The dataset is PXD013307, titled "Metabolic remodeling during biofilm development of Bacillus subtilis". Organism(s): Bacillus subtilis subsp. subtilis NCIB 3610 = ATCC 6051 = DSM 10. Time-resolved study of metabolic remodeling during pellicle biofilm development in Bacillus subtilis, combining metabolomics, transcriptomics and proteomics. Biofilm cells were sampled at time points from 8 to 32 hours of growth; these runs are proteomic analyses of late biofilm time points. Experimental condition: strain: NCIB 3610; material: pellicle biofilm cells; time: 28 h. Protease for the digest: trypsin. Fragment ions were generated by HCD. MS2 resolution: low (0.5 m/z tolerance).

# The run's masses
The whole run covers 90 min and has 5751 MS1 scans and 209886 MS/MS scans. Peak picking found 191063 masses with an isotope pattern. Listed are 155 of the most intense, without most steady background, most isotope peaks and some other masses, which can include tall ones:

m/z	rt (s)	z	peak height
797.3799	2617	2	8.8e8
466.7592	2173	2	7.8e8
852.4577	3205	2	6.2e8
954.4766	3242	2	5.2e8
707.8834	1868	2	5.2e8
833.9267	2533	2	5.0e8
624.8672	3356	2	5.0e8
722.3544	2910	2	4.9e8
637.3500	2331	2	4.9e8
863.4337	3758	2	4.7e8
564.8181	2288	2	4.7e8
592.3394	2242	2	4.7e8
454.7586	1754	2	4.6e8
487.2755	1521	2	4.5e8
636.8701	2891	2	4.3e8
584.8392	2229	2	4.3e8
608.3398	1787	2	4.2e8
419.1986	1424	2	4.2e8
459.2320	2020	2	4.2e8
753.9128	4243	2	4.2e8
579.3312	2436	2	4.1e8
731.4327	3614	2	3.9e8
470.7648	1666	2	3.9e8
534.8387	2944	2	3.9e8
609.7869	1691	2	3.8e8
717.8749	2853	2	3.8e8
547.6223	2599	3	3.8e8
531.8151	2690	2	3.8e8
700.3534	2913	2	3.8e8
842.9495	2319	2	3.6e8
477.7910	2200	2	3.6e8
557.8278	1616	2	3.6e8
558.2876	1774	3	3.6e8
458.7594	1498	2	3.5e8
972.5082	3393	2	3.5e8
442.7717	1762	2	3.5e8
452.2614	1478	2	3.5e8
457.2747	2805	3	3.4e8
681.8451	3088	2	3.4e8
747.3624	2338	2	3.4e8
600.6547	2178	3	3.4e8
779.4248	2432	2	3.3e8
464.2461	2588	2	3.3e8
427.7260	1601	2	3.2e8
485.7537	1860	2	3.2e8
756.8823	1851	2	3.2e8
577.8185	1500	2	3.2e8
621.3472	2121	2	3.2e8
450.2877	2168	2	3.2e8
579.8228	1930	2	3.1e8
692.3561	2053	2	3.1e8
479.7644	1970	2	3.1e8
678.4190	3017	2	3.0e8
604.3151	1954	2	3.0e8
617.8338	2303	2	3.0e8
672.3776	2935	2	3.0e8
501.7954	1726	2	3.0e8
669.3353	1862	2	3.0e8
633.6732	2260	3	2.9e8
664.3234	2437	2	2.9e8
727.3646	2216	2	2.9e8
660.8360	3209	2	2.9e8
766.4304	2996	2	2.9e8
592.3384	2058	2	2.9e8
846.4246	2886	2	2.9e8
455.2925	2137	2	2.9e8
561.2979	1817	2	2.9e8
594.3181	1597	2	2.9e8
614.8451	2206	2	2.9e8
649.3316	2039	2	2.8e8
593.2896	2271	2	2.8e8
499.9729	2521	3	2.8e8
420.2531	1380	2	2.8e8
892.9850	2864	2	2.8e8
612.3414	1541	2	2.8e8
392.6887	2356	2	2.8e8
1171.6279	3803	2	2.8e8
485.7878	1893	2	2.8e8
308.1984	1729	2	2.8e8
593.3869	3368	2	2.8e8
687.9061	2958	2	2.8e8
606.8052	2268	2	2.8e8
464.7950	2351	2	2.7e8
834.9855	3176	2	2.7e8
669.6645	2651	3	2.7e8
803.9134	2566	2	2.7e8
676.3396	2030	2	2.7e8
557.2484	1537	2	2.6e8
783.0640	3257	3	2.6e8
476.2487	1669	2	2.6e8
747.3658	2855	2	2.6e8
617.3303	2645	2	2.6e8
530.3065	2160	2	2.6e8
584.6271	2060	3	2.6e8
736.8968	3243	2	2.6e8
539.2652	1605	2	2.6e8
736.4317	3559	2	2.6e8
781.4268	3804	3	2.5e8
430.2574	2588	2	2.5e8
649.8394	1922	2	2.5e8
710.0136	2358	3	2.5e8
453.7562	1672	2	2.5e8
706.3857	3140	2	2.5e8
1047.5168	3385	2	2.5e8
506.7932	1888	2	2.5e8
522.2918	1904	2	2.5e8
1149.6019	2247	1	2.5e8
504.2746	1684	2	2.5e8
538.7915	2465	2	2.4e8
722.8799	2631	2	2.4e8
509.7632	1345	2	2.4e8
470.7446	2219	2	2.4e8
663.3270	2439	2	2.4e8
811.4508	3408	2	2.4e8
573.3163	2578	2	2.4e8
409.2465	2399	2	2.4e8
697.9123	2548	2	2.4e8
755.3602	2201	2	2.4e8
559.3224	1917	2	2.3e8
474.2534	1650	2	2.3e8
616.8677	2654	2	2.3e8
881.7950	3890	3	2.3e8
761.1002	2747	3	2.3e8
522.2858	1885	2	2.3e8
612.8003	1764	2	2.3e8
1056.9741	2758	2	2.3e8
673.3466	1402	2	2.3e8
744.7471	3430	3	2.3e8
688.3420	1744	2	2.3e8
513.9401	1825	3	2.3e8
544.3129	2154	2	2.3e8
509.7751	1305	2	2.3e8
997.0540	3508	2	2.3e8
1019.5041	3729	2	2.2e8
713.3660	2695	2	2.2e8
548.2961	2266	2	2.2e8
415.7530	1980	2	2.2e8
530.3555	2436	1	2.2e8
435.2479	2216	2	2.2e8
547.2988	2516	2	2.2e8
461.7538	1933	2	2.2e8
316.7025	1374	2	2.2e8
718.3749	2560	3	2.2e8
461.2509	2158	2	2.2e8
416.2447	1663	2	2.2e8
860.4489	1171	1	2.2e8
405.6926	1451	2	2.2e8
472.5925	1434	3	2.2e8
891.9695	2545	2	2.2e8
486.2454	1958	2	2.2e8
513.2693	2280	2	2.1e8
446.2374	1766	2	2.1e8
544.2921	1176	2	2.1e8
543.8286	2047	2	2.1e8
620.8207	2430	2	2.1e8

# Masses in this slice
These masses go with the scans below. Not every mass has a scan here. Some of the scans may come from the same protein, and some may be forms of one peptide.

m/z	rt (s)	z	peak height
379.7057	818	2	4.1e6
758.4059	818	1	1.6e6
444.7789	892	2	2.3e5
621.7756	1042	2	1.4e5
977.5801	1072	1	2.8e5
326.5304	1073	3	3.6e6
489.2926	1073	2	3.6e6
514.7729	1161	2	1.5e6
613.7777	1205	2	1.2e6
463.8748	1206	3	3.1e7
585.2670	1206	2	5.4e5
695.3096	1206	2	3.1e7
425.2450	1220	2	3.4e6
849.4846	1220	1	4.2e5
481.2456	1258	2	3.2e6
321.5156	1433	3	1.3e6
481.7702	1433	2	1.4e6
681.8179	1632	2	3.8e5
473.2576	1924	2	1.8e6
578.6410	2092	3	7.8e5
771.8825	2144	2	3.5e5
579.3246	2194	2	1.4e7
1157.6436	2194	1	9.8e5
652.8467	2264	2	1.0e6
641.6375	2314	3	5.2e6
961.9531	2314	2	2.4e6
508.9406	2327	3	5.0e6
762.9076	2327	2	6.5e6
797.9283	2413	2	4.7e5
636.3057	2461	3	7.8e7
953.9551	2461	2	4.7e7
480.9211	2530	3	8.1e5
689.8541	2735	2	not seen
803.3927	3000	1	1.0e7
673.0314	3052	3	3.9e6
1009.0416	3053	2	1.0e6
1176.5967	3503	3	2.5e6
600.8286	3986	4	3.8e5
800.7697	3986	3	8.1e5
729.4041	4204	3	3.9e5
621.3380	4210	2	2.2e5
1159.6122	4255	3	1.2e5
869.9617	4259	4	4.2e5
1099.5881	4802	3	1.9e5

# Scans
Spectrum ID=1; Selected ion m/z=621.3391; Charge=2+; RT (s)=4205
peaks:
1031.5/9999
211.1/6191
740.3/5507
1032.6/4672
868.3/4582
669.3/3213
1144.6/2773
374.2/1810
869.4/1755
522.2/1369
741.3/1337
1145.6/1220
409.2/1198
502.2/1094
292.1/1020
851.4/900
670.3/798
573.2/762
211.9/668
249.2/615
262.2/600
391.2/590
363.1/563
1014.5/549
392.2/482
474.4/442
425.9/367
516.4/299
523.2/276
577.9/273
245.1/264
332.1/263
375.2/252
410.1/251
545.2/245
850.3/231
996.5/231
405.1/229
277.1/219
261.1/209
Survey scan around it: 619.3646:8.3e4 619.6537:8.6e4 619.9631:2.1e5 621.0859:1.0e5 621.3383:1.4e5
Matched peaks:
262.2: y2 +SR
409.2: y3 +F
522.2: y4 +L
669.3: y5 +F
740.3: y6 +A
868.3: y7 +Q
1031.5: y8 +Y
516.4: y8++
1144.6: y9 +L
211.1: b2 +PL
374.2: b3 +Y
502.2: b4 +Q
573.2: b5 +A
245.1: y2-NH3
391.2: y3-H2O
850.3: y7-H2O
851.4: y7-NH3
1014.5: y8-NH3
545.2: a5
375.2: b3 isotope
410.1: y3 isotope
523.2: y4 isotope
670.3: y5 isotope
741.3: y6 isotope
869.4: y7 isotope
1032.6: y8 isotope
1145.6: y9 isotope
Top candidate: PLYQAFLFSR
Certainty: 99%
From: Pyruvate dehydrogenase E1 component subunit alpha (pdhA, P21881)

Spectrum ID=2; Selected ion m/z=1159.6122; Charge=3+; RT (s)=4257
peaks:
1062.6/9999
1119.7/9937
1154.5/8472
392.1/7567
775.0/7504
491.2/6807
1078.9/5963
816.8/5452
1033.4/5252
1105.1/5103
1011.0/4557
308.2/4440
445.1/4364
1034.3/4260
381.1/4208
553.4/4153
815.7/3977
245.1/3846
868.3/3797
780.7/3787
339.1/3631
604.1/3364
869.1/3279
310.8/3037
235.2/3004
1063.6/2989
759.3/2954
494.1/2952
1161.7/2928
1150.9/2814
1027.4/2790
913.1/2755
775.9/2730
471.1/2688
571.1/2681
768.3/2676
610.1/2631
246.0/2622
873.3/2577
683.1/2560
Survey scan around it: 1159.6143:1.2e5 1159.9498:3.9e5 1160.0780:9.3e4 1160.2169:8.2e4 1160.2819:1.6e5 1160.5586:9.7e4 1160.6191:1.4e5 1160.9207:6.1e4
Matched peaks:
775.0: y13++
245.1: b2 +ED
392.1: b3 +F
491.2: b4 +V
604.1: b5 +L
759.3: b13++
815.7: b14++ +L
1033.4: b17++ +IWH
913.1: b23+++
868.3: y7 or y14++
Top candidate: EDFVLPGYRDVPQLIWHGLPLYQAFLFSR
Certainty: 90%
From: Pyruvate dehydrogenase E1 component subunit alpha (pdhA, P21881)

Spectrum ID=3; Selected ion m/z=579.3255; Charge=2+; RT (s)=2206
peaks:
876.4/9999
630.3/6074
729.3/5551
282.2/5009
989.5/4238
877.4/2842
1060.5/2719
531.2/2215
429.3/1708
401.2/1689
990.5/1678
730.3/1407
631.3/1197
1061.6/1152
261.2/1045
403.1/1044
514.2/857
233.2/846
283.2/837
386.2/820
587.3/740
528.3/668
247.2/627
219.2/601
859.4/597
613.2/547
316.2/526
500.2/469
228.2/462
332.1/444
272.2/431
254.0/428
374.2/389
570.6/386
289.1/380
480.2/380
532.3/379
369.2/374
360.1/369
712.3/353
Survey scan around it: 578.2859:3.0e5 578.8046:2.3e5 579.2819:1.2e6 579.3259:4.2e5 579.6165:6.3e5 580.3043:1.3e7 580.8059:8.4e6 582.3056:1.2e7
Matched peaks:
289.1: y2 +NR
403.1: y3 +N
531.2: y4 +Q
630.3: y5 +V
729.3: y6 +V
876.4: y7 +F
989.5: y8 +I
1060.5: y9 +A
282.2: b3 +PAI
429.3: b4 +F
528.3: b5 +V
272.2: y2-NH3
386.2: y3-NH3
514.2: y4-NH3
613.2: y5-NH3
712.3: y6-NH3
859.4: y7-NH3
254.0: a3
401.2: a4
500.2: a5
532.3: y4 isotope
631.3: y5 isotope
730.3: y6 isotope
877.4: y7 isotope
990.5: y8 isotope
1061.6: y9 isotope
Top candidate: PAIFVVQNNR
Certainty: 99%
From: Pyruvate dehydrogenase E1 component subunit alpha (pdhA, P21881)

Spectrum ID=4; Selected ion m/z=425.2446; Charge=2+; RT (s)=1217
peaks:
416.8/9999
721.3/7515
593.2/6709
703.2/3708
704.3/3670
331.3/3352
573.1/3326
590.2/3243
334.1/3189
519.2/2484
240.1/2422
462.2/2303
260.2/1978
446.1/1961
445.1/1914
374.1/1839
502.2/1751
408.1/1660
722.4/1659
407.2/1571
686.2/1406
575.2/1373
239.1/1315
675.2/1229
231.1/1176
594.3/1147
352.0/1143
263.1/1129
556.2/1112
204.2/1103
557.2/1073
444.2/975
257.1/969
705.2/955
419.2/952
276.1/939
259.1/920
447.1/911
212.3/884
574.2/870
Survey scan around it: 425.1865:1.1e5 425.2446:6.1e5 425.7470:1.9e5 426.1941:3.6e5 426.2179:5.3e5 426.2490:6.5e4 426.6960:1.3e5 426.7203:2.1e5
Matched peaks:
260.2: y2 +IK
331.3: y3 +A
446.1: y4 +D
593.2: y5 +F
721.3: y6 +Q
257.1: b2 +KQ
519.2: b4 +FD
590.2: b5 +A
703.2: b6 +I
239.1: b2-H2O
240.1: b2-NH3
502.2: b4-NH3
594.3: y5 isotope
722.4: y6 isotope
Top candidate: KQFDAIK
Certainty: 95%
From: Pyruvate dehydrogenase E1 component subunit alpha (pdhA, P21881)

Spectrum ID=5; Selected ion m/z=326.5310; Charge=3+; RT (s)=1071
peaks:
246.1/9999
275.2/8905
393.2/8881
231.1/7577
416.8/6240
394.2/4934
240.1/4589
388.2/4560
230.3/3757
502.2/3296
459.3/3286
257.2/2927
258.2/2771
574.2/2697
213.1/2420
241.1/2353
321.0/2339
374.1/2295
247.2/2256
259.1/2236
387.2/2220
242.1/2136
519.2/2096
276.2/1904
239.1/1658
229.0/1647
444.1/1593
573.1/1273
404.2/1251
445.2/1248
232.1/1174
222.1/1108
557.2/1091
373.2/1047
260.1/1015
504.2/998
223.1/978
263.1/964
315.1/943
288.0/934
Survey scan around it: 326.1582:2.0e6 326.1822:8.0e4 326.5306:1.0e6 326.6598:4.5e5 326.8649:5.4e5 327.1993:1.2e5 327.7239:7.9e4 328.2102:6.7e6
Against scan 4, the neutral mass is about 128.10 Da heavier. The peaks in common include that scan's b4. Moved by the same mass: that scan's y2 to 388.2 (y3 here), y3 to 459.3 (y4 here).
Matched peaks:
275.2: y2 +KK
388.2: y3 +I
459.3: y4 +A
230.3: y4++
404.2: b3 +KQF
519.2: b4 +D
239.1: b2-H2O
240.1: b2-NH3
387.2: b3-NH3
257.2: b2 or y2-H2O
Top candidate: KQFDAIKK
Certainty: 99%
From: Pyruvate dehydrogenase E1 component subunit alpha (pdhA, P21881)

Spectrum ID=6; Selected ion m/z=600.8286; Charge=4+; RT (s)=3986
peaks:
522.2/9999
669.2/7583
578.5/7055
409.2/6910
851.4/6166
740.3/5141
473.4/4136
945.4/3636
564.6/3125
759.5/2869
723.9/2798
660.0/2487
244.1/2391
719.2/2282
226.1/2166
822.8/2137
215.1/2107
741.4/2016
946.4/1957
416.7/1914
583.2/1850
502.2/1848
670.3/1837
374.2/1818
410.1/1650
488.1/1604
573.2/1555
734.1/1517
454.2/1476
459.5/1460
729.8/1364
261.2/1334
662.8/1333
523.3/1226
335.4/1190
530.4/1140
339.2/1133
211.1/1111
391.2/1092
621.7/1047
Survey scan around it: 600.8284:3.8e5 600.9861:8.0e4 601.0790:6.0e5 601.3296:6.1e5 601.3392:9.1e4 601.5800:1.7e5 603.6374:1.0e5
Compared with scan 1, the neutral mass is about 1158.62 Da heavier. Recurring here: that scan's y3, y4, y5 and y6.
Matched peaks:
409.2: y3 +FSR
522.2: y4 +L
669.2: y5 +F
335.4: y5++
740.3: y6 +A
621.7: y10++
215.1: b2 +DV
244.1: y2-H2O
391.2: y3-H2O
851.4: y7-NH3
410.1: y3 isotope
523.3: y4 isotope
670.3: y5 isotope
741.4: y6 isotope
Top candidate: DVPQLIWHGLPLYQAFLFSR
Certainty: 90%
From: Pyruvate dehydrogenase E1 component subunit alpha (pdhA, P21881)

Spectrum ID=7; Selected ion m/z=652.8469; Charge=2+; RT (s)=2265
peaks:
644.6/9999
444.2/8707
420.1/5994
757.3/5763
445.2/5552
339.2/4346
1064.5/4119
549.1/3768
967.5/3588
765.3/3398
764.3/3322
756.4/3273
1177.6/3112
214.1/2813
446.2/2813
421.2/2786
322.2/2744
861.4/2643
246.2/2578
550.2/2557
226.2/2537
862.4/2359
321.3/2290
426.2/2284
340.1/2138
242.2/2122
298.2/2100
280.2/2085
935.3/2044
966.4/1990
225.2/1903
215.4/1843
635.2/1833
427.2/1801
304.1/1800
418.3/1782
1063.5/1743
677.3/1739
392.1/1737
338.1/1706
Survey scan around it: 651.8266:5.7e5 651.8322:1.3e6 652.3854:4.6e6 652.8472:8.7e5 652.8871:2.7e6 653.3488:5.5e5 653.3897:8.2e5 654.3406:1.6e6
Matched peaks:
338.1: y2 +YR
677.3: y5 +PIE
339.2: y5++
764.3: y6 +S
1063.5: y9 +EGI
242.2: b2 +QI
967.5: b9
225.2: b2-NH3
214.1: a2
Top candidate: QIEGISPIEYR
Certainty: 55%
From: Uncharacterized HTH-type transcriptional regulator YisR (yisR, P40331), if the peptide is right

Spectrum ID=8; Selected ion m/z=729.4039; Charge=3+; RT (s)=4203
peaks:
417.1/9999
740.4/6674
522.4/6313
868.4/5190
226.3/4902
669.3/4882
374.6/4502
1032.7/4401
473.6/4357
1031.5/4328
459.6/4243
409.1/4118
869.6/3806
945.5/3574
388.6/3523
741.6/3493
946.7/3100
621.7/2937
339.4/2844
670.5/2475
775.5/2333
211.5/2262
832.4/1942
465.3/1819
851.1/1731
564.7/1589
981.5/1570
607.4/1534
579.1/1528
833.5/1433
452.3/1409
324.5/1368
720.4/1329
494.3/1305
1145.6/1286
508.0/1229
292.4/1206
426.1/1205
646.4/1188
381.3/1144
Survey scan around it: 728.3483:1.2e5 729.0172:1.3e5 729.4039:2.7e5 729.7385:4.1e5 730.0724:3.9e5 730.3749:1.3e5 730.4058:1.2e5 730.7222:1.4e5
Against scan 6, this peptide measures about 214.10 Da lighter. Recurring here: that scan's y3, y4, y5, y6 and y10++.
Matched peaks:
409.1: y3 +FSR
522.4: y4 +L
669.3: y5 +F
740.4: y6 +A
868.4: y7 +Q
1031.5: y8 +Y
621.7: y10++ +PL
579.1: y14+++
981.5: y16++ +LI
226.3: b2 +PQ
339.4: b3 +L
452.3: b4 +I
388.6: b6++ +WH
832.4: b7 +G
417.1: b7++
945.5: b8 +L
473.6: b8++
670.5: y5 isotope
741.6: y6 isotope
Top candidate: PQLIWHGLPLYQAFLFSR
Certainty: 99%
From: Pyruvate dehydrogenase E1 component subunit alpha (pdhA, P21881)

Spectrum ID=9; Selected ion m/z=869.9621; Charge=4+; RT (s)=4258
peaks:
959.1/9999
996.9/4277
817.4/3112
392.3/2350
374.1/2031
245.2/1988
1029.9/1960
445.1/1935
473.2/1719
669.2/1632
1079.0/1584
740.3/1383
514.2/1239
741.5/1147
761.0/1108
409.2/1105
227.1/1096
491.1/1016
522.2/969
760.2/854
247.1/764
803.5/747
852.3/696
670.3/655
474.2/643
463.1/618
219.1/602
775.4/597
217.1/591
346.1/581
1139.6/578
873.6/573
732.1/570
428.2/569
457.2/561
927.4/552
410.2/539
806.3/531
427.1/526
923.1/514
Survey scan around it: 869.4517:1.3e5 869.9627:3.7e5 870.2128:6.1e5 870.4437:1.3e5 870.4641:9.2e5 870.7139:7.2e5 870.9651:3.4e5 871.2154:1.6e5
Relative to scan 6, this peptide measures about 1076.53 Da heavier. The peaks in common include scan 6's y3, y4, y5 and y6.
Matched peaks:
409.2: y3 +FSR
522.2: y4 +L
669.2: y5 +F
740.3: y6 +A
491.1: b4
227.1: b2-H2O
374.1: b3-H2O
473.2: b4-H2O
806.3: b14-H2O++
217.1: a2
463.1: a4
245.2: b2 or y2-NH3
392.3: b3 or y3-NH3
474.2: b4-H2O isotope
670.3: y5 isotope
Top candidate: EDFVLPGYRDVPQLIWHGLPLYQAFLFSR
Certainty: 90%
From: Pyruvate dehydrogenase E1 component subunit alpha (pdhA, P21881)

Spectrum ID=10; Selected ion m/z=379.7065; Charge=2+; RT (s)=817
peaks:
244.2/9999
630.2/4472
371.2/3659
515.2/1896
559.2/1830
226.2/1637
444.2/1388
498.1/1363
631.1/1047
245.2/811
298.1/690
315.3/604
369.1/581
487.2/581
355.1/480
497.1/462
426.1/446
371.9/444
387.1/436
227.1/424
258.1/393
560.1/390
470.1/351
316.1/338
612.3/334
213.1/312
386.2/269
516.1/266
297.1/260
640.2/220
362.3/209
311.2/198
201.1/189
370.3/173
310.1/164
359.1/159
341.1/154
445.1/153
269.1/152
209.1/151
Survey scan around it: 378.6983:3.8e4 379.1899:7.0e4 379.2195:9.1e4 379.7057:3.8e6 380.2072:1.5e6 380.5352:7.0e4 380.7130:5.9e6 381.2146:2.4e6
Matched peaks:
244.2: y2 +PK
444.2: y4 +AE
559.2: y5 +D
630.2: y6 +A
315.3: b3 +KAD
386.2: b4 +A
515.2: b5 +E
226.2: y2-H2O
355.1: y3-H2O
426.1: y4-H2O
297.1: b3-H2O
298.1: b3-NH3
369.1: b4-NH3
497.1: b5-H2O
498.1: b5-NH3
487.2: a5
445.1: y4 isotope
516.1: b5 isotope
560.1: y5 isotope
631.1: y6 isotope
Top candidate: KADAEPK
Certainty: 99%
From: Pyruvate dehydrogenase E1 component subunit alpha (pdhA, P21881)

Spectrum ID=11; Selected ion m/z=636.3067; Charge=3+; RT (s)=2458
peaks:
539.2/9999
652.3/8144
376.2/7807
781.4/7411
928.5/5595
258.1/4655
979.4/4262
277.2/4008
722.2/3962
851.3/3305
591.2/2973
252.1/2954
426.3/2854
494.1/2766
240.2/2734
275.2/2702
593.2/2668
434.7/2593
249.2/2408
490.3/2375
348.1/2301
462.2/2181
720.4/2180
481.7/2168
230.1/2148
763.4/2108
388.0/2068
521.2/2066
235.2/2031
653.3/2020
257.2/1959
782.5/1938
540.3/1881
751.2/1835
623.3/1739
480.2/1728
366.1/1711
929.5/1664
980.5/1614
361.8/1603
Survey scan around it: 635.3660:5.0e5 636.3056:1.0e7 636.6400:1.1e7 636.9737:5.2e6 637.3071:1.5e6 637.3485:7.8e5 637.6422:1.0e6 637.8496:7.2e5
Matched peaks:
275.2: y2 +QK
376.2: y3 +T
539.2: y4 +Y
652.3: y5 +I
781.4: y6 +E
928.5: y7 +F
366.1: b3 +MPH
480.2: b4 +N
722.2: b6 +LE
361.8: b6++
851.3: b7 +E
426.3: b7++
979.4: b8 +Q
490.3: b8++
257.2: y2-H2O
258.1: y2-NH3
763.4: y6-H2O
348.1: b3-H2O
462.2: b4-H2O
481.7: b8-NH3++ or b8-H2O++
593.2: b5 or y9++
540.3: y4 isotope
653.3: y5 isotope
782.5: y6 isotope
929.5: y7 isotope
980.5: b8 isotope
Top candidate: MPHNLEEQFEIYTQK
Certainty: 99%
From: Pyruvate dehydrogenase E1 component subunit alpha (pdhA, P21881)

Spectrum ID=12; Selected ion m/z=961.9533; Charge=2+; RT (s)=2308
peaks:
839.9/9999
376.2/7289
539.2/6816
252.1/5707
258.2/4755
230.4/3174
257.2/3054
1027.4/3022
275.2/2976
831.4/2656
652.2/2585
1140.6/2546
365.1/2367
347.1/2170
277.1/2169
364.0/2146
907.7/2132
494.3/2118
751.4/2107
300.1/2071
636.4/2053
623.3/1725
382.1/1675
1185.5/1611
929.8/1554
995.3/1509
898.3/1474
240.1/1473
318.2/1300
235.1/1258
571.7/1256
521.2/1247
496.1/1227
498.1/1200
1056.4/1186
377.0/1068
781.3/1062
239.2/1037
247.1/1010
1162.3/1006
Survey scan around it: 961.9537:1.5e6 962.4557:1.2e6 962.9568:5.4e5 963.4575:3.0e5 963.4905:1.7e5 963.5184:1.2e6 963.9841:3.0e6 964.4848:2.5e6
Compared with scan 11, the neutral mass is about 15.99 Da heavier. Recurring here: scan 11's y2, y3, y4, y5 and y6. Moved by the same mass, divided by the ion's charge: that scan's b3 to 382.1, b4 to 496.1, b8 to 995.3, b8++ to 498.1.
Matched peaks:
275.2: y2 +QK
376.2: y3 +T
539.2: y4 +Y
652.2: y5 +I
781.3: y6 +E
1056.4: y8 +QF
1185.5: y9 +E
839.9: y13++
382.1: b3 +M(ox)PH
496.1: b4 +N
995.3: b8
498.1: b8++
571.7: b9++ +F
636.4: b10++ +E
257.2: y2-H2O
521.2: y4-H2O
364.0: b3-H2O
365.1: b3-NH3
377.0: y3 isotope
Top candidate: M(ox)PHNLEEQFEIYTQK
Certainty: 99%
From: Pyruvate dehydrogenase E1 component subunit alpha (pdhA, P21881)

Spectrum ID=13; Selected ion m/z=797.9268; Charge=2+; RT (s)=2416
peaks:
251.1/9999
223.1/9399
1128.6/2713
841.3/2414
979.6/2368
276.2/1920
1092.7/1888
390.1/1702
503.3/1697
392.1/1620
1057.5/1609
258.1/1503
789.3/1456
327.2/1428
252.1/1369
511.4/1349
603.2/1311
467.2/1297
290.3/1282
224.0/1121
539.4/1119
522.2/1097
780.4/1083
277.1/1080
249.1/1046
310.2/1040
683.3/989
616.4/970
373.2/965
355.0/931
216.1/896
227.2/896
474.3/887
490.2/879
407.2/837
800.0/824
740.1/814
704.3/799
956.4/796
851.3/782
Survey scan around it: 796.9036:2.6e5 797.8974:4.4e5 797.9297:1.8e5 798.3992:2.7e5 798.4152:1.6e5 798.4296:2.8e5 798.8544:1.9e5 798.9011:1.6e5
Matched peaks:
276.2: y2 +EK
390.1: y3 +N
503.3: y4 +L
616.4: y5 +I
327.2: b2 +K(but)Q
474.3: b3 +F
603.2: b4 +E
704.3: b5 +T
851.3: b6 +F
979.6: b7 +Q
1092.7: b8 +I
258.1: y2-H2O
310.2: b2-NH3
789.3: precursor-H2O++
Top candidate: K(but)QFETFQILNEK
Certainty: 90%
From: Pyruvate dehydrogenase E1 component subunit alpha (pdhA, P21881)

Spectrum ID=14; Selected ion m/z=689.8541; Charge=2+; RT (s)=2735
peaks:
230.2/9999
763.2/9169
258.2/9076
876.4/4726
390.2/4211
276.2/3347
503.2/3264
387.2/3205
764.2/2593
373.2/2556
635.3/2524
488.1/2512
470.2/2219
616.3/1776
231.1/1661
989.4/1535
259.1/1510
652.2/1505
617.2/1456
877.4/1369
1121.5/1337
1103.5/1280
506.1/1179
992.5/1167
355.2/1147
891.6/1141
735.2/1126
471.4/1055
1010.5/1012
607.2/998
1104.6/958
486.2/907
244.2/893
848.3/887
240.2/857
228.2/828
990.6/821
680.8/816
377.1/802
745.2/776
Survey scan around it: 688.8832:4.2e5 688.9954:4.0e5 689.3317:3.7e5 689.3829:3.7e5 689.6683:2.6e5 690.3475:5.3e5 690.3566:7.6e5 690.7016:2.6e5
Matched peaks:
390.2: y3 +NEK
503.2: y4 +L
616.3: y5 +I
992.5: y8 +TFQ
387.2: b3 +QFE(-h2o)
488.1: b4 +T
635.3: b5 +F
763.2: b6 +Q
876.4: b7 +I
989.4: b8 +L
486.2: y4-NH3
470.2: b4-H2O
745.2: b6-H2O
607.2: a5
735.2: a6
848.3: a7
258.2: b2-H2O or y2-H2O
276.2: y2 or b2
373.2: y3-NH3 or y6++
1103.5: y9 or b9
680.8: precursor-H2O++
764.2: b6 isotope
877.4: b7 isotope
Top candidate: QFE(-h2o)TFQILNEK
Certainty: 30%
From: Pyruvate dehydrogenase E1 component subunit alpha (pdhA, P21881), if the peptide is right

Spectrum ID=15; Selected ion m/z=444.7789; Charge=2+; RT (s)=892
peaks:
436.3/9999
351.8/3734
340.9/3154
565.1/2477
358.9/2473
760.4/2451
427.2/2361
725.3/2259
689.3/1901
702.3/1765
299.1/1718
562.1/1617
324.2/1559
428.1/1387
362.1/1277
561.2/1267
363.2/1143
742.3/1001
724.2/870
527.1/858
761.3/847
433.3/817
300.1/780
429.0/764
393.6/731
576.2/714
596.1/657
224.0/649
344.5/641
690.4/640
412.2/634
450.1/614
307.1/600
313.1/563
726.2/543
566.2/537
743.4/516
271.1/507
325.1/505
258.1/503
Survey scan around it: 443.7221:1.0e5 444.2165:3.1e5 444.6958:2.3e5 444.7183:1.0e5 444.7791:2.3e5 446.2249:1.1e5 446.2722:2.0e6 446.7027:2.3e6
Matched peaks:
362.1: y3 +SKK
576.2: y5 +VD
689.3: y6 +I
760.4: y7 +A
313.1: b3 +KAI
412.2: b4 +V
527.1: b5 +D
742.3: b7 +SK
258.1: y2-NH3
725.3: b7-NH3
690.4: y6 isotope
726.2: b7-NH3 isotope
761.3: y7 isotope
Top candidate: KAIVDSKK
Certainty: 99%
From: Pyruvate dehydrogenase E1 component subunit alpha (pdhA, P21881)

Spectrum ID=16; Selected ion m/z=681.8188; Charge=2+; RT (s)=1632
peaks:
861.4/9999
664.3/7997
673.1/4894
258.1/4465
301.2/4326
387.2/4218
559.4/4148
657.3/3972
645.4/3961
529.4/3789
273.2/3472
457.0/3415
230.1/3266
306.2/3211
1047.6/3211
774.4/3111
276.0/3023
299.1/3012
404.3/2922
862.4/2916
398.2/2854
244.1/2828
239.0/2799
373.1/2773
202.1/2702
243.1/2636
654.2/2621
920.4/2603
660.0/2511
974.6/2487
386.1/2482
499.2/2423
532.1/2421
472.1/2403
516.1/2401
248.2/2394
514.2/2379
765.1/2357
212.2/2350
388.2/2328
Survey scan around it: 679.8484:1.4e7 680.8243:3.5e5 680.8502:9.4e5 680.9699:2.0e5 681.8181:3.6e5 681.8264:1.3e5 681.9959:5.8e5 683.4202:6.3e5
Matched peaks:
404.3: y3 +QEK
645.4: y5 +LQ
774.4: y6 +E
861.4: y7 +S
1047.6: y8 +W
202.1: b3 +GGS
386.1: y3-H2O
514.2: y4-H2O
299.1: b4-NH3
673.1: precursor-H2O++
862.4: y7 isotope
Top candidate: GGSNWSELQQEK
Certainty: 99%
From: Uncharacterized HTH-type transcriptional regulator YisR (yisR, P40331)

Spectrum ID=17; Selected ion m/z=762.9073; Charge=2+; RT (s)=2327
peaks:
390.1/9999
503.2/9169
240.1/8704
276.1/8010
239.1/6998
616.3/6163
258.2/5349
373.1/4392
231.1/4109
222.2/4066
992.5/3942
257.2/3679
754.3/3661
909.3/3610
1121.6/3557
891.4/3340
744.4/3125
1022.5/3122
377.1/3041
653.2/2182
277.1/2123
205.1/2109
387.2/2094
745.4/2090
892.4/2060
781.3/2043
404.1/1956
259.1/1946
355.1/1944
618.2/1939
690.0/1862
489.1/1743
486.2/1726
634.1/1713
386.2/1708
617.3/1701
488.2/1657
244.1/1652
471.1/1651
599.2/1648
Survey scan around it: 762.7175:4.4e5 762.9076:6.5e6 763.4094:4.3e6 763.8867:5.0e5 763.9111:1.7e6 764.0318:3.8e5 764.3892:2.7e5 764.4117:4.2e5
Against scan 13, this peptide measures about 70.04 Da lighter. Shared peaks include that scan's y2, y3, y4 and y5. Shifted by that mass: that scan's b2 to 257.2, b3 to 404.1, b5 to 634.1, b6 to 781.3, b7 to 909.3.
Matched peaks:
276.1: y2 +EK
390.1: y3 +N
503.2: y4 +L
616.3: y5 +I
744.4: y6 +Q
891.4: y7 +F
992.5: y8 +T
1121.6: y9 +E
257.2: b2 +KQ
404.1: b3 +F
634.1: b5 +ET
781.3: b6 +F
909.3: b7 +Q
1022.5: b8 +I
486.2: y4-NH3
599.2: y5-NH3
239.1: b2-H2O
240.1: b2-NH3
386.2: b3-H2O
387.2: b3-NH3
373.1: y3-NH3 or y6++
690.0: b11++ or y11-H2O++
Top candidate: KQFETFQILNEK
Certainty: 99%
From: Pyruvate dehydrogenase E1 component subunit alpha (pdhA, P21881)

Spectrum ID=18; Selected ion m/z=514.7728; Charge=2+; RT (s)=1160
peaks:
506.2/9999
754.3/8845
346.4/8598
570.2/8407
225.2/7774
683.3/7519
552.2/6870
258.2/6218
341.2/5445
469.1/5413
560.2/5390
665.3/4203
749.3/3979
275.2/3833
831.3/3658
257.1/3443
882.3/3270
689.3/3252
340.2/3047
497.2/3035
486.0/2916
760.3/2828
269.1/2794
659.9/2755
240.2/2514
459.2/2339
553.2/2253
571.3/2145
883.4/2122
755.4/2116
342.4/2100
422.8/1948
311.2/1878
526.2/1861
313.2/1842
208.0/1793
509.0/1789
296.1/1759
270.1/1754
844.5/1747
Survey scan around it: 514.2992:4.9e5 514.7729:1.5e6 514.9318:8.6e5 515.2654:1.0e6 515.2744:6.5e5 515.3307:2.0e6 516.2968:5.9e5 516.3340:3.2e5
Matched peaks:
275.2: y2 +QK
459.2: y4 +IA
560.2: y5 +T
689.3: y6 +E
760.3: y7 +A
831.3: y8 +A
269.1: b3 +QS(-h2o)A
340.2: b4 +A
469.1: b5 +E
570.2: b6 +T
683.3: b7 +I
754.3: b8 +A
882.3: b9 +Q
257.1: y2-H2O
552.2: b6-H2O
665.3: b7-H2O
571.3: b6 isotope
755.4: b8 isotope
Top candidate: QS(-h2o)AAETIAQK
Certainty: 80%
Other contenders: QSAAE(-h2o)TIAQK - 5%
Same sequence; the site is what is uncertain.
From: Pyruvate dehydrogenase E1 component subunit alpha (pdhA, P21881)

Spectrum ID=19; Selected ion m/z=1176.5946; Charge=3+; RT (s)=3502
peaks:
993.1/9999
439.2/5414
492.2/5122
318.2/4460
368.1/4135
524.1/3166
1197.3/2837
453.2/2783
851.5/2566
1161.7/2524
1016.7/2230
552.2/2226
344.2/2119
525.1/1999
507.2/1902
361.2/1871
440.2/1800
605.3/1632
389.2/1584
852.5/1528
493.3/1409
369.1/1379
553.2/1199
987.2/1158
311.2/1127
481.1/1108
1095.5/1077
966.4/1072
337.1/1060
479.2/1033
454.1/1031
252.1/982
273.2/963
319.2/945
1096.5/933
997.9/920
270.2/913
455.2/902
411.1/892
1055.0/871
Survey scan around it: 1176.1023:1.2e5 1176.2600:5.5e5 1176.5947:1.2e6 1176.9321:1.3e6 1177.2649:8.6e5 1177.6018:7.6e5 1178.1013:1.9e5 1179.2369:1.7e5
Matched peaks:
492.2: y4
605.3: y5 +L
851.5: y7 +FV
966.4: y8 +D
1095.5: y9 +E
1161.7: y20++
1197.3: y21++ +A
993.1: y27+++
1016.7: y28+++ +A
318.2: b3 +LGF
481.1: b4 +Y
552.2: b5 +A
493.3: y4 isotope
852.5: y7 isotope
1096.5: y9 isotope
Top candidate: LGFYAPTAGQEASQ(deam)IATHFALEKEDFVLPGYR
Certainty: 35%
From: Pyruvate dehydrogenase E1 component subunit alpha (pdhA, P21881), if the peptide is right

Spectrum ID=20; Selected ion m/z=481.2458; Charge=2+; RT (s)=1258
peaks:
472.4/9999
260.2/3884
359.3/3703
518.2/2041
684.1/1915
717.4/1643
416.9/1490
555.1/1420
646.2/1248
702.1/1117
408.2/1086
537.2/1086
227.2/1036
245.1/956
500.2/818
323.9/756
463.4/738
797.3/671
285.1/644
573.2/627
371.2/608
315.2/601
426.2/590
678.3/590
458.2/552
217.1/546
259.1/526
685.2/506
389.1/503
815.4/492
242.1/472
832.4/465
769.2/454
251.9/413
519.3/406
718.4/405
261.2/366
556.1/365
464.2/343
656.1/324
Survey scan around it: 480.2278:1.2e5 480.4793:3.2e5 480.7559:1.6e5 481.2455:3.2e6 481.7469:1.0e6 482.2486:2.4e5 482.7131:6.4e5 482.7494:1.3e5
Matched peaks:
260.2: y2 +IK
389.1: y3 +E
518.2: y4 +E
646.2: y5 +K
717.4: y6 +A
359.3: y6++
832.4: y7 +D
416.9: y7++
245.1: b2 +ED
573.2: b5 +AKE
702.1: b6 +E
242.1: y2-H2O
371.2: y3-H2O
500.2: y4-H2O
426.2: b4-H2O
555.1: b5-H2O
684.1: b6-H2O
797.3: b7-H2O
217.1: a2
472.4: precursor-H2O++
519.3: y4 isotope
718.4: y6 isotope
Top candidate: EDAKEEIK
Certainty: 99%
From: Pyruvate dehydrogenase E1 component subunit alpha (pdhA, P21881)

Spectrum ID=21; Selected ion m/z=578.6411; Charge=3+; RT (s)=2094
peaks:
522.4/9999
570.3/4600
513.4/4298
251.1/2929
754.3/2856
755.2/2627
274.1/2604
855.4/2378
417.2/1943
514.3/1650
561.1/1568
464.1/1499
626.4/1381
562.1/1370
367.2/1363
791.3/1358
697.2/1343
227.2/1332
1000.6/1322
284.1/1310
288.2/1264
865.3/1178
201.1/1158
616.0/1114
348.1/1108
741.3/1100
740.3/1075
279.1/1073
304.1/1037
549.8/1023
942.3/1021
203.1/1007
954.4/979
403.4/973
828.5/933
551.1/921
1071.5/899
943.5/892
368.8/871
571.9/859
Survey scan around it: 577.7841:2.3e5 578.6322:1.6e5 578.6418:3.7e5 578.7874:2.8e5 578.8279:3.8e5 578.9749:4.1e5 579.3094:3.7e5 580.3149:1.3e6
Matched peaks:
513.4: y4
626.4: y5 +L
741.3: y6 +D
828.5: y7 +S
1071.5: y9 +EN
571.9: y10++ +A
697.2: y12++ +YS
754.3: y13++ +D
227.2: b2 +LI
514.3: y4 isotope
Top candidate: LIDYSAENSDLPLRK
Certainty: 99%
From: Uncharacterized HTH-type transcriptional regulator YisR (yisR, P40331)

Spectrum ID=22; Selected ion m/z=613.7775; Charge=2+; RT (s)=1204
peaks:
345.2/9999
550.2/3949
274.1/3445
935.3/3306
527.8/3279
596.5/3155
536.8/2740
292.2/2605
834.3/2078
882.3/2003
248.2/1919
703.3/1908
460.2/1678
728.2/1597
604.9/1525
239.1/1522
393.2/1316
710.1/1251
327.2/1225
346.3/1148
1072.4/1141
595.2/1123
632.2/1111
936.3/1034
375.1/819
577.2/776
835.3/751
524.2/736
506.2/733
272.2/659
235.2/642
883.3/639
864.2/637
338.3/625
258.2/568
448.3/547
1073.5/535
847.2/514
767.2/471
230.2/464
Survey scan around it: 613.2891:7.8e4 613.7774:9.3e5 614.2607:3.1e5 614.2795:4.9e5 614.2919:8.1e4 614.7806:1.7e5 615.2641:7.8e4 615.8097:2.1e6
Matched peaks:
248.2: y2 +TK
345.2: y3 +P
460.2: y4 +D
632.2: y6 +GD
703.3: y7 +A
834.3: y8 +M
935.3: y9 +T
1072.4: y10 +H
536.8: y10++
292.2: b3 +GPH
393.2: b4 +T
524.2: b5 +M
595.2: b6 +A
767.2: b8 +GD
882.3: b9 +D
230.2: y2-H2O
327.2: y3-H2O
527.8: y10-H2O++
274.1: b3-H2O
375.1: b4-H2O
506.2: b5-H2O
577.2: b6-H2O
864.2: b9-H2O
604.9: precursor-H2O++
835.3: y8 isotope
883.3: b9 isotope
936.3: y9 isotope
1073.5: y10 isotope
Top candidate: GPHTMAGDDPTK
Certainty: 99%
From: Pyruvate dehydrogenase E1 component subunit alpha (pdhA, P21881)

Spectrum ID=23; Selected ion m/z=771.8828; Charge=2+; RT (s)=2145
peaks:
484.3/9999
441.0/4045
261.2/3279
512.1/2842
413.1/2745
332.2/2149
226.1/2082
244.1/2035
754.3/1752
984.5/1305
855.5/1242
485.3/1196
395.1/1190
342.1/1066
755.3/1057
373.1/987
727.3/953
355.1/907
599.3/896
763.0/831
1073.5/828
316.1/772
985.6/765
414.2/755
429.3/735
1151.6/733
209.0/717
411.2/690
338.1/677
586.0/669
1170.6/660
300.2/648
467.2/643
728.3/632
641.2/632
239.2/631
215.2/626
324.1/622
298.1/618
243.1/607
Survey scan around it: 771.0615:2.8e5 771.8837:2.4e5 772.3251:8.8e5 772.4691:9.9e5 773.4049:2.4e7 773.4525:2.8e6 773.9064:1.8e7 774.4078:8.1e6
Matched peaks:
484.3: y4
599.3: y5 +D
727.3: y6 +K
855.5: y7 +Q
984.5: y8 +E
1170.6: y9 +W
586.0: y9++
244.1: b2 +EN
373.1: b3 +E
467.2: y4-NH3
641.2: y10-H2O++
226.1: b2-H2O
355.1: b3-H2O or y6-H2O++
763.0: precursor-H2O++
485.3: y4 isotope
985.6: y8 isotope
Top candidate: ENEWEQKDPLVR
Certainty: 99%
From: Pyruvate dehydrogenase E1 component subunit alpha (pdhA, P21881)

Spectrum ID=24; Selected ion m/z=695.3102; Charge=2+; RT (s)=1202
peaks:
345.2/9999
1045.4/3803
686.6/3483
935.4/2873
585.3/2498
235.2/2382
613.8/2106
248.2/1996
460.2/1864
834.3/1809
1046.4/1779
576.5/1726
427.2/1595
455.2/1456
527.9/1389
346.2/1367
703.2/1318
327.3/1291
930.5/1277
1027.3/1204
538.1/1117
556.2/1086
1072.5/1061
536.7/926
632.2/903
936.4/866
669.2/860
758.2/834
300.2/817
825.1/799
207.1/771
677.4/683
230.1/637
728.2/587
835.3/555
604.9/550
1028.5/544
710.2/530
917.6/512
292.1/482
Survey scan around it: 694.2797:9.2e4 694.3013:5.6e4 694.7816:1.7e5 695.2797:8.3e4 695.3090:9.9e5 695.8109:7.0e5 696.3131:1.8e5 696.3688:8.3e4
Compared with scan 22, the neutral mass is about 163.07 Da heavier. The two peak together, so the shorter may have broken off the longer in the ion source. Recurring here: scan 22's y3, y4, y6, y7, y8, y9, y10 and y10++. Moved by the same mass: that scan's b3 to 455.2 (b4 here), b4 to 556.2 (b5 here), b6 to 758.2 (b7 here), b8 to 930.5 (b9 here), b9 to 1045.4 (b10 here).
Matched peaks:
248.2: y2 +TK
345.2: y3 +P
460.2: y4 +D
632.2: y6 +GD
703.2: y7 +A
834.3: y8 +M
935.4: y9 +T
1072.5: y10 +H
536.7: y10++
585.3: y11++ +P
613.8: y12++ +G
455.2: b4
556.2: b5 +T
758.2: b7 +MA
930.5: b9 +GD
1045.4: b10 +D
230.1: y2-H2O
604.9: y12-H2O++
300.2: b3-H2O
538.1: b5-H2O
669.2: b6-H2O
1027.3: b10-H2O
427.2: a4
686.6: precursor-H2O++
835.3: y8 isotope
936.4: y9 isotope
1028.5: b10-H2O isotope
1046.4: b10 isotope
Top candidate: YGPHTMAGDDPTK
Certainty: 99%
From: Pyruvate dehydrogenase E1 component subunit alpha (pdhA, P21881)

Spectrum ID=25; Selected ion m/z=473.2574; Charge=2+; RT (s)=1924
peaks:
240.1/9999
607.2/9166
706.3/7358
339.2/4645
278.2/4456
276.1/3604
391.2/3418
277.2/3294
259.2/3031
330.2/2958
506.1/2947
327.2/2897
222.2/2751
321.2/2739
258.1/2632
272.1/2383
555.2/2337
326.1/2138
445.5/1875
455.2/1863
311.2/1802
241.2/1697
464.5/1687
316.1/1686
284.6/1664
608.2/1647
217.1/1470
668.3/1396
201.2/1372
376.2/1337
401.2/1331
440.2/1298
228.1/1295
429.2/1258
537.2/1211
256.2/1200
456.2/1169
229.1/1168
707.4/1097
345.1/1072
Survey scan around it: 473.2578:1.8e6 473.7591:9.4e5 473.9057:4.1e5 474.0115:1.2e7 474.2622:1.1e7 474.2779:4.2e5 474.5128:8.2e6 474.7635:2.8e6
Matched peaks:
278.2: y2 +MK
391.2: y3 +L
506.1: y4 +D
607.2: y5 +T
706.3: y6 +V
240.1: b2 +(pyro)-QK
339.2: b3 +V
440.2: b4 +T
555.2: b5 +D
668.3: b6 +L
321.2: b3-H2O
537.2: b5-H2O
608.2: y5 isotope
707.4: y6 isotope
Top candidate: (pyro)-QKVTDLMK
Certainty: 99%
From: Pyruvate dehydrogenase E1 component subunit alpha (pdhA, P21881)

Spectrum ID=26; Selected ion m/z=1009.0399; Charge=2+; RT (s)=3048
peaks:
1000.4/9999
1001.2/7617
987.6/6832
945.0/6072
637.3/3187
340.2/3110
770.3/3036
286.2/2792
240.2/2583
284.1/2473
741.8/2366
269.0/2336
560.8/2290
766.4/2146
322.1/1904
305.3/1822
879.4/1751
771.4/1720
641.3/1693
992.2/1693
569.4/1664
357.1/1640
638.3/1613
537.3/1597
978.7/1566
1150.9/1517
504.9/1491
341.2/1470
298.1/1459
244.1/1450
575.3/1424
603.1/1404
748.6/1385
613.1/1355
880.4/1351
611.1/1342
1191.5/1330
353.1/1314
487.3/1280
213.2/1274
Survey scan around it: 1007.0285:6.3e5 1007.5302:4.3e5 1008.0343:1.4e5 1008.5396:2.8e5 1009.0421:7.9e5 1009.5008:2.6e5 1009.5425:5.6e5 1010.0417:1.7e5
Matched peaks:
322.1: y2 +FR
637.3: y5 +TLT
766.4: y6 +E
879.4: y7 +I
945.0: y17++
286.2: b2 +ER
357.1: b3 +A
641.3: b6 +ING
770.3: b7 +E
269.0: b2-NH3
340.2: b3-NH3
1000.4: precursor-H2O++
638.3: y5 isotope
771.4: b7 isotope
Top candidate: ERAINGEGPTLIETLTFR
Certainty: 99%
From: Pyruvate dehydrogenase E1 component subunit alpha (pdhA, P21881)

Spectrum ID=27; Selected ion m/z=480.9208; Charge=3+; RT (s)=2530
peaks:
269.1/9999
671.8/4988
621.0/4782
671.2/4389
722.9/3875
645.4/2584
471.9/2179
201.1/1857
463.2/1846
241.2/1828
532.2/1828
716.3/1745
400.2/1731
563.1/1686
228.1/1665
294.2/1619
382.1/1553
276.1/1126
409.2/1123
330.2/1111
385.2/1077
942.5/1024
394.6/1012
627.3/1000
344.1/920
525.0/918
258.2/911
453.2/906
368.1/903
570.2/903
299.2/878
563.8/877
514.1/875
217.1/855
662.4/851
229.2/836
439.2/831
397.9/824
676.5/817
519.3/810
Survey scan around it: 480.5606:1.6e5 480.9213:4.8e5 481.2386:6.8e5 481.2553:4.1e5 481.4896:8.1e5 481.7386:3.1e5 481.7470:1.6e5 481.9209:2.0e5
Matched peaks: nothing assigned
Top candidate: unidentified

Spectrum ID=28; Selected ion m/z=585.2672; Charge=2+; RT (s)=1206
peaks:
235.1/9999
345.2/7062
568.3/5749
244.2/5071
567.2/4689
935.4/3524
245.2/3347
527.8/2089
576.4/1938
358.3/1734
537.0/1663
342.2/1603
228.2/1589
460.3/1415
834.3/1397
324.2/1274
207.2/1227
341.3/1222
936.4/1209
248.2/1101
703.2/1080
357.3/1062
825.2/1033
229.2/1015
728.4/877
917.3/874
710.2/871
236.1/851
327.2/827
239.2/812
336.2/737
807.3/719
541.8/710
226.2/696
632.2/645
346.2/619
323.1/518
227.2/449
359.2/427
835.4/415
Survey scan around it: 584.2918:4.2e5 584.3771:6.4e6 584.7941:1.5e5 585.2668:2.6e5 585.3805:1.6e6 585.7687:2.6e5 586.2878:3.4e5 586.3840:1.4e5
Against scan 22, this peptide measures about 57.02 Da lighter. The two peak together, so the shorter may have broken off the longer in the ion source. Recurring here: scan 22's y2, y3, y4, y6, y7, y8, y9 and y10++. Moved by the same mass: scan 22's b3 to 235.1 (b2 here), b4 to 336.2 (b3 here), b8 to 710.2 (b7 here), b9 to 825.2 (b8 here).
Matched peaks:
248.2: y2 +TK
345.2: y3 +P
460.3: y4 +D
632.2: y6 +GD
703.2: y7 +A
834.3: y8 +M
935.4: y9 +T
537.0: y10++ +H
235.1: b2 +PH
336.2: b3 +T
710.2: b7
825.2: b8 +D
327.2: y3-H2O
917.3: y9-H2O
527.8: y10-H2O++
807.3: b8-H2O
207.2: a2
576.4: precursor-H2O++
835.4: y8 isotope
936.4: y9 isotope
Top candidate: PHTMAGDDPTK
Certainty: 99%
From: Pyruvate dehydrogenase E1 component subunit alpha (pdhA, P21881)

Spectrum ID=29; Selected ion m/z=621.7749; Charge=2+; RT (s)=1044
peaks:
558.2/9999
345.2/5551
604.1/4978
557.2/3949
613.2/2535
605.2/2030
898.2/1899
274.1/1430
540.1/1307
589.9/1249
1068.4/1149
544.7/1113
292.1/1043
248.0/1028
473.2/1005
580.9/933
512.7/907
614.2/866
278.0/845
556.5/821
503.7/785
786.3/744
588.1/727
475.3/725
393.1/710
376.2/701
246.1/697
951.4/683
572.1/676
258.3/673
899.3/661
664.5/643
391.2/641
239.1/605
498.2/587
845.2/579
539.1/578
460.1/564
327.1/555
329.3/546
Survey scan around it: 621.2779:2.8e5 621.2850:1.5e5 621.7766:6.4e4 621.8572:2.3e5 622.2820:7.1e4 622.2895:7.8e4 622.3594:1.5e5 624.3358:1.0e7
Relative to scan 22, this peptide measures about 15.99 Da heavier. The peaks in common include scan 22's b3, b4, y2, y3 and y4. Moved by the same mass, divided by the ion's charge: that scan's b5 to 540.1, b9 to 898.2, y9 to 951.4, y10++ to 544.7.
Matched peaks:
248.0: y2 +TK
345.2: y3 +P
460.1: y4 +D
951.4: y9
544.7: y10++ +H
292.1: b3 +GPH
393.1: b4 +T
540.1: b5 +M(ox)
898.2: b9
498.2: b10++ +P
327.1: y3-H2O
557.2: y5-H2O
558.2: y5-NH3
274.1: b3-H2O
899.3: b9 isotope
Top candidate: GPHTM(ox)AGDDPTK
Certainty: 99%
From: Pyruvate dehydrogenase E1 component subunit alpha (pdhA, P21881)

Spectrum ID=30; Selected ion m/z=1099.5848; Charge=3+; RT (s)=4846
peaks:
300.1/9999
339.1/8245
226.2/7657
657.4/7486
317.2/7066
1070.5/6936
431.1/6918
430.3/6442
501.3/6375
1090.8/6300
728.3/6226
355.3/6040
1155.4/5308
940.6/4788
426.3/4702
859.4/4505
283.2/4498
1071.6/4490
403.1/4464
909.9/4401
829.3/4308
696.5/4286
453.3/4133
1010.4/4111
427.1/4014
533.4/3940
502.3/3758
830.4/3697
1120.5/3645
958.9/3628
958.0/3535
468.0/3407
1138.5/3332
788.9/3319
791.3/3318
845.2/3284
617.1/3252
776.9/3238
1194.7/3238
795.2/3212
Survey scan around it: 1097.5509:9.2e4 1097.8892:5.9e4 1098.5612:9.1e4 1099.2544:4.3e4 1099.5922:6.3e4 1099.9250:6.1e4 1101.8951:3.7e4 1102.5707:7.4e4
Matched peaks:
317.2: y3 +GLK
430.3: y4 +L
501.3: y5 +A
657.4: y7 +GV
728.3: y8 +A
829.3: y9 +T
1070.5: y11 +IQ
300.1: b3 +GNQ
431.1: b4 +M
1155.4: b11
1071.6: y11 isotope
Top candidate: GNQMPDDVNALSPQIIIGAQYIQTAGVALGLK picked at isotope +1
Certainty: 60%
Other contenders: GNQMPDDVNALSPQ(deam)IIIGAQYIQTAGVALGLK - 10%; GNQMPDDVNALSPQIIIGAQ(deam)YIQTAGVALGLK - 5%; GNQMPDDVNALSPQIIIGAQ(deam)YIQTAGVALGIK - 5%
From: Pyruvate dehydrogenase E1 component subunit alpha (pdhA, P21881)

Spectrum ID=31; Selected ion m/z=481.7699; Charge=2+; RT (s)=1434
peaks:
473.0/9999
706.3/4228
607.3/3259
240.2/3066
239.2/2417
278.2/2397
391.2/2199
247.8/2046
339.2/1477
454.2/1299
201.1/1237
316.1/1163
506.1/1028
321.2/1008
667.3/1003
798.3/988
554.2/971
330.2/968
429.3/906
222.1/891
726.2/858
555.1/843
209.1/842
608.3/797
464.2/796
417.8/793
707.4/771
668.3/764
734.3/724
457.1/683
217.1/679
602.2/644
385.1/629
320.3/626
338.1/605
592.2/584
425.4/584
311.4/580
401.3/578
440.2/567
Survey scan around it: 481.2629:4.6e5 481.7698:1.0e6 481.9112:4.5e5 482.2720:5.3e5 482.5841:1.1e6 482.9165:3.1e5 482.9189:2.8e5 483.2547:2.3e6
Relative to scan 25, this peptide measures about 17.02 Da heavier. Recurring here: scan 25's y2, y3, y4, y5 and y6. Moved by the same mass: scan 25's b4 to 457.1.
Matched peaks:
278.2: y2 +MK
391.2: y3 +L
506.1: y4 +D
607.3: y5 +T
706.3: y6 +V
417.8: y7++ +K
457.1: b4
239.2: b2-H2O
240.2: b2-NH3
338.1: b3-H2O
339.2: b3-NH3
440.2: b4-NH3
554.2: b5-H2O
667.3: b6-H2O
429.3: a4
473.0: precursor-H2O++
608.3: y5 isotope
707.4: y6 isotope
Top candidate: QKVTDLMK
Certainty: 99%
From: Pyruvate dehydrogenase E1 component subunit alpha (pdhA, P21881)

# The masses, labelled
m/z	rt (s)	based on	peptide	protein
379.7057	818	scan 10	KADAEPK	pdhA
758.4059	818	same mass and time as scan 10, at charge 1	KADAEPK	pdhA
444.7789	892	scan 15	KAIVDSKK	pdhA
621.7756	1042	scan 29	GPHTM(ox)AGDDPTK	pdhA
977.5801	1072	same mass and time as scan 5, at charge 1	KQFDAIKK	pdhA
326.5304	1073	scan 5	KQFDAIKK	pdhA
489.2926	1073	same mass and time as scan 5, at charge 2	KQFDAIKK	pdhA
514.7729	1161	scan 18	QS(-h2o)AAETIAQK (site uncertain)	pdhA
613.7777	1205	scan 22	GPHTMAGDDPTK	pdhA
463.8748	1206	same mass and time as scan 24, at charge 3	YGPHTMAGDDPTK	pdhA
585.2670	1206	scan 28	PHTMAGDDPTK	pdhA
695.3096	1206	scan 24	YGPHTMAGDDPTK	pdhA
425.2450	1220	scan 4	KQFDAIK	pdhA
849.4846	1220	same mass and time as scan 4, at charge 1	KQFDAIK	pdhA
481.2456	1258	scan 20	EDAKEEIK	pdhA
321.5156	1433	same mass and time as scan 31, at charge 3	QKVTDLMK	pdhA
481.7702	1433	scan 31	QKVTDLMK	pdhA
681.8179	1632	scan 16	GGSNWSELQQEK	yisR
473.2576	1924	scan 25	(pyro)-QKVTDLMK	pdhA
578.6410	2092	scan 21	LIDYSAENSDLPLRK	yisR
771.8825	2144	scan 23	ENEWEQKDPLVR	pdhA
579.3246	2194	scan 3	PAIFVVQNNR	pdhA
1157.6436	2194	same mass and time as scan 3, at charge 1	PAIFVVQNNR	pdhA
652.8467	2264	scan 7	QIEGISPIEYR (uncertain)	yisR, if the peptide is right
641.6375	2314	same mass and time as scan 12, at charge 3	M(ox)PHNLEEQFEIYTQK	pdhA
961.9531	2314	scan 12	M(ox)PHNLEEQFEIYTQK	pdhA
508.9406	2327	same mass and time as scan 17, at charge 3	KQFETFQILNEK	pdhA
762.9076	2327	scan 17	KQFETFQILNEK	pdhA
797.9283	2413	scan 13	K(but)QFETFQILNEK	pdhA
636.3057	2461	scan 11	MPHNLEEQFEIYTQK	pdhA
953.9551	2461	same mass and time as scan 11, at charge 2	MPHNLEEQFEIYTQK	pdhA
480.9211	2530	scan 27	unlabelled	-
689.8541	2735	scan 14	QFE(-h2o)TFQILNEK (only a guess)	pdhA, if the peptide is right
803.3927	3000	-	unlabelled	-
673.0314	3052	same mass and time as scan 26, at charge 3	ERAINGEGPTLIETLTFR	pdhA
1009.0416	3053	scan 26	ERAINGEGPTLIETLTFR	pdhA
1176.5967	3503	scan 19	LGFYAPTAGQEASQ(deam)IATHFALEKEDFVLPGYR (only a guess)	pdhA, if the peptide is right
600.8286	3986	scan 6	DVPQLIWHGLPLYQAFLFSR	pdhA
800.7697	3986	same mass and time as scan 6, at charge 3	DVPQLIWHGLPLYQAFLFSR	pdhA
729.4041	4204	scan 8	PQLIWHGLPLYQAFLFSR	pdhA
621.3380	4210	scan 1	PLYQAFLFSR	pdhA
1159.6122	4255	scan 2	EDFVLPGYRDVPQLIWHGLPLYQAFLFSR	pdhA
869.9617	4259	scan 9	EDFVLPGYRDVPQLIWHGLPLYQAFLFSR	pdhA
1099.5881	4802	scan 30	GNQMPDDVNALSPQIIIGAQYIQTAGVALGLK picked at isotope +1 (modification uncertain)	pdhA

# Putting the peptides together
- Scans 1, 2, 3, 4, 5, 6, 8, 9, 10, 11, 12, 13, 15, 17, 18, 20, 22, 23, 24, 25, 26, 28, 29, 30 and 31: 20 peptides of Pyruvate dehydrogenase E1 component subunit alpha (pdhA, P21881). These scans cover residues 7-32, 98-126, 131-162, 197-206, 216-225, 253-283, 290-301, 322-329, 334-348 and 354-368 of its 371 residues. Scans 14 and 19 may belong here too.
- Scans 16 and 21: 2 peptides of Uncharacterized HTH-type transcriptional regulator YisR (yisR, P40331). These scans cover residues 99-110 and 142-156 of its 287 residues. Scan 7 may belong here too.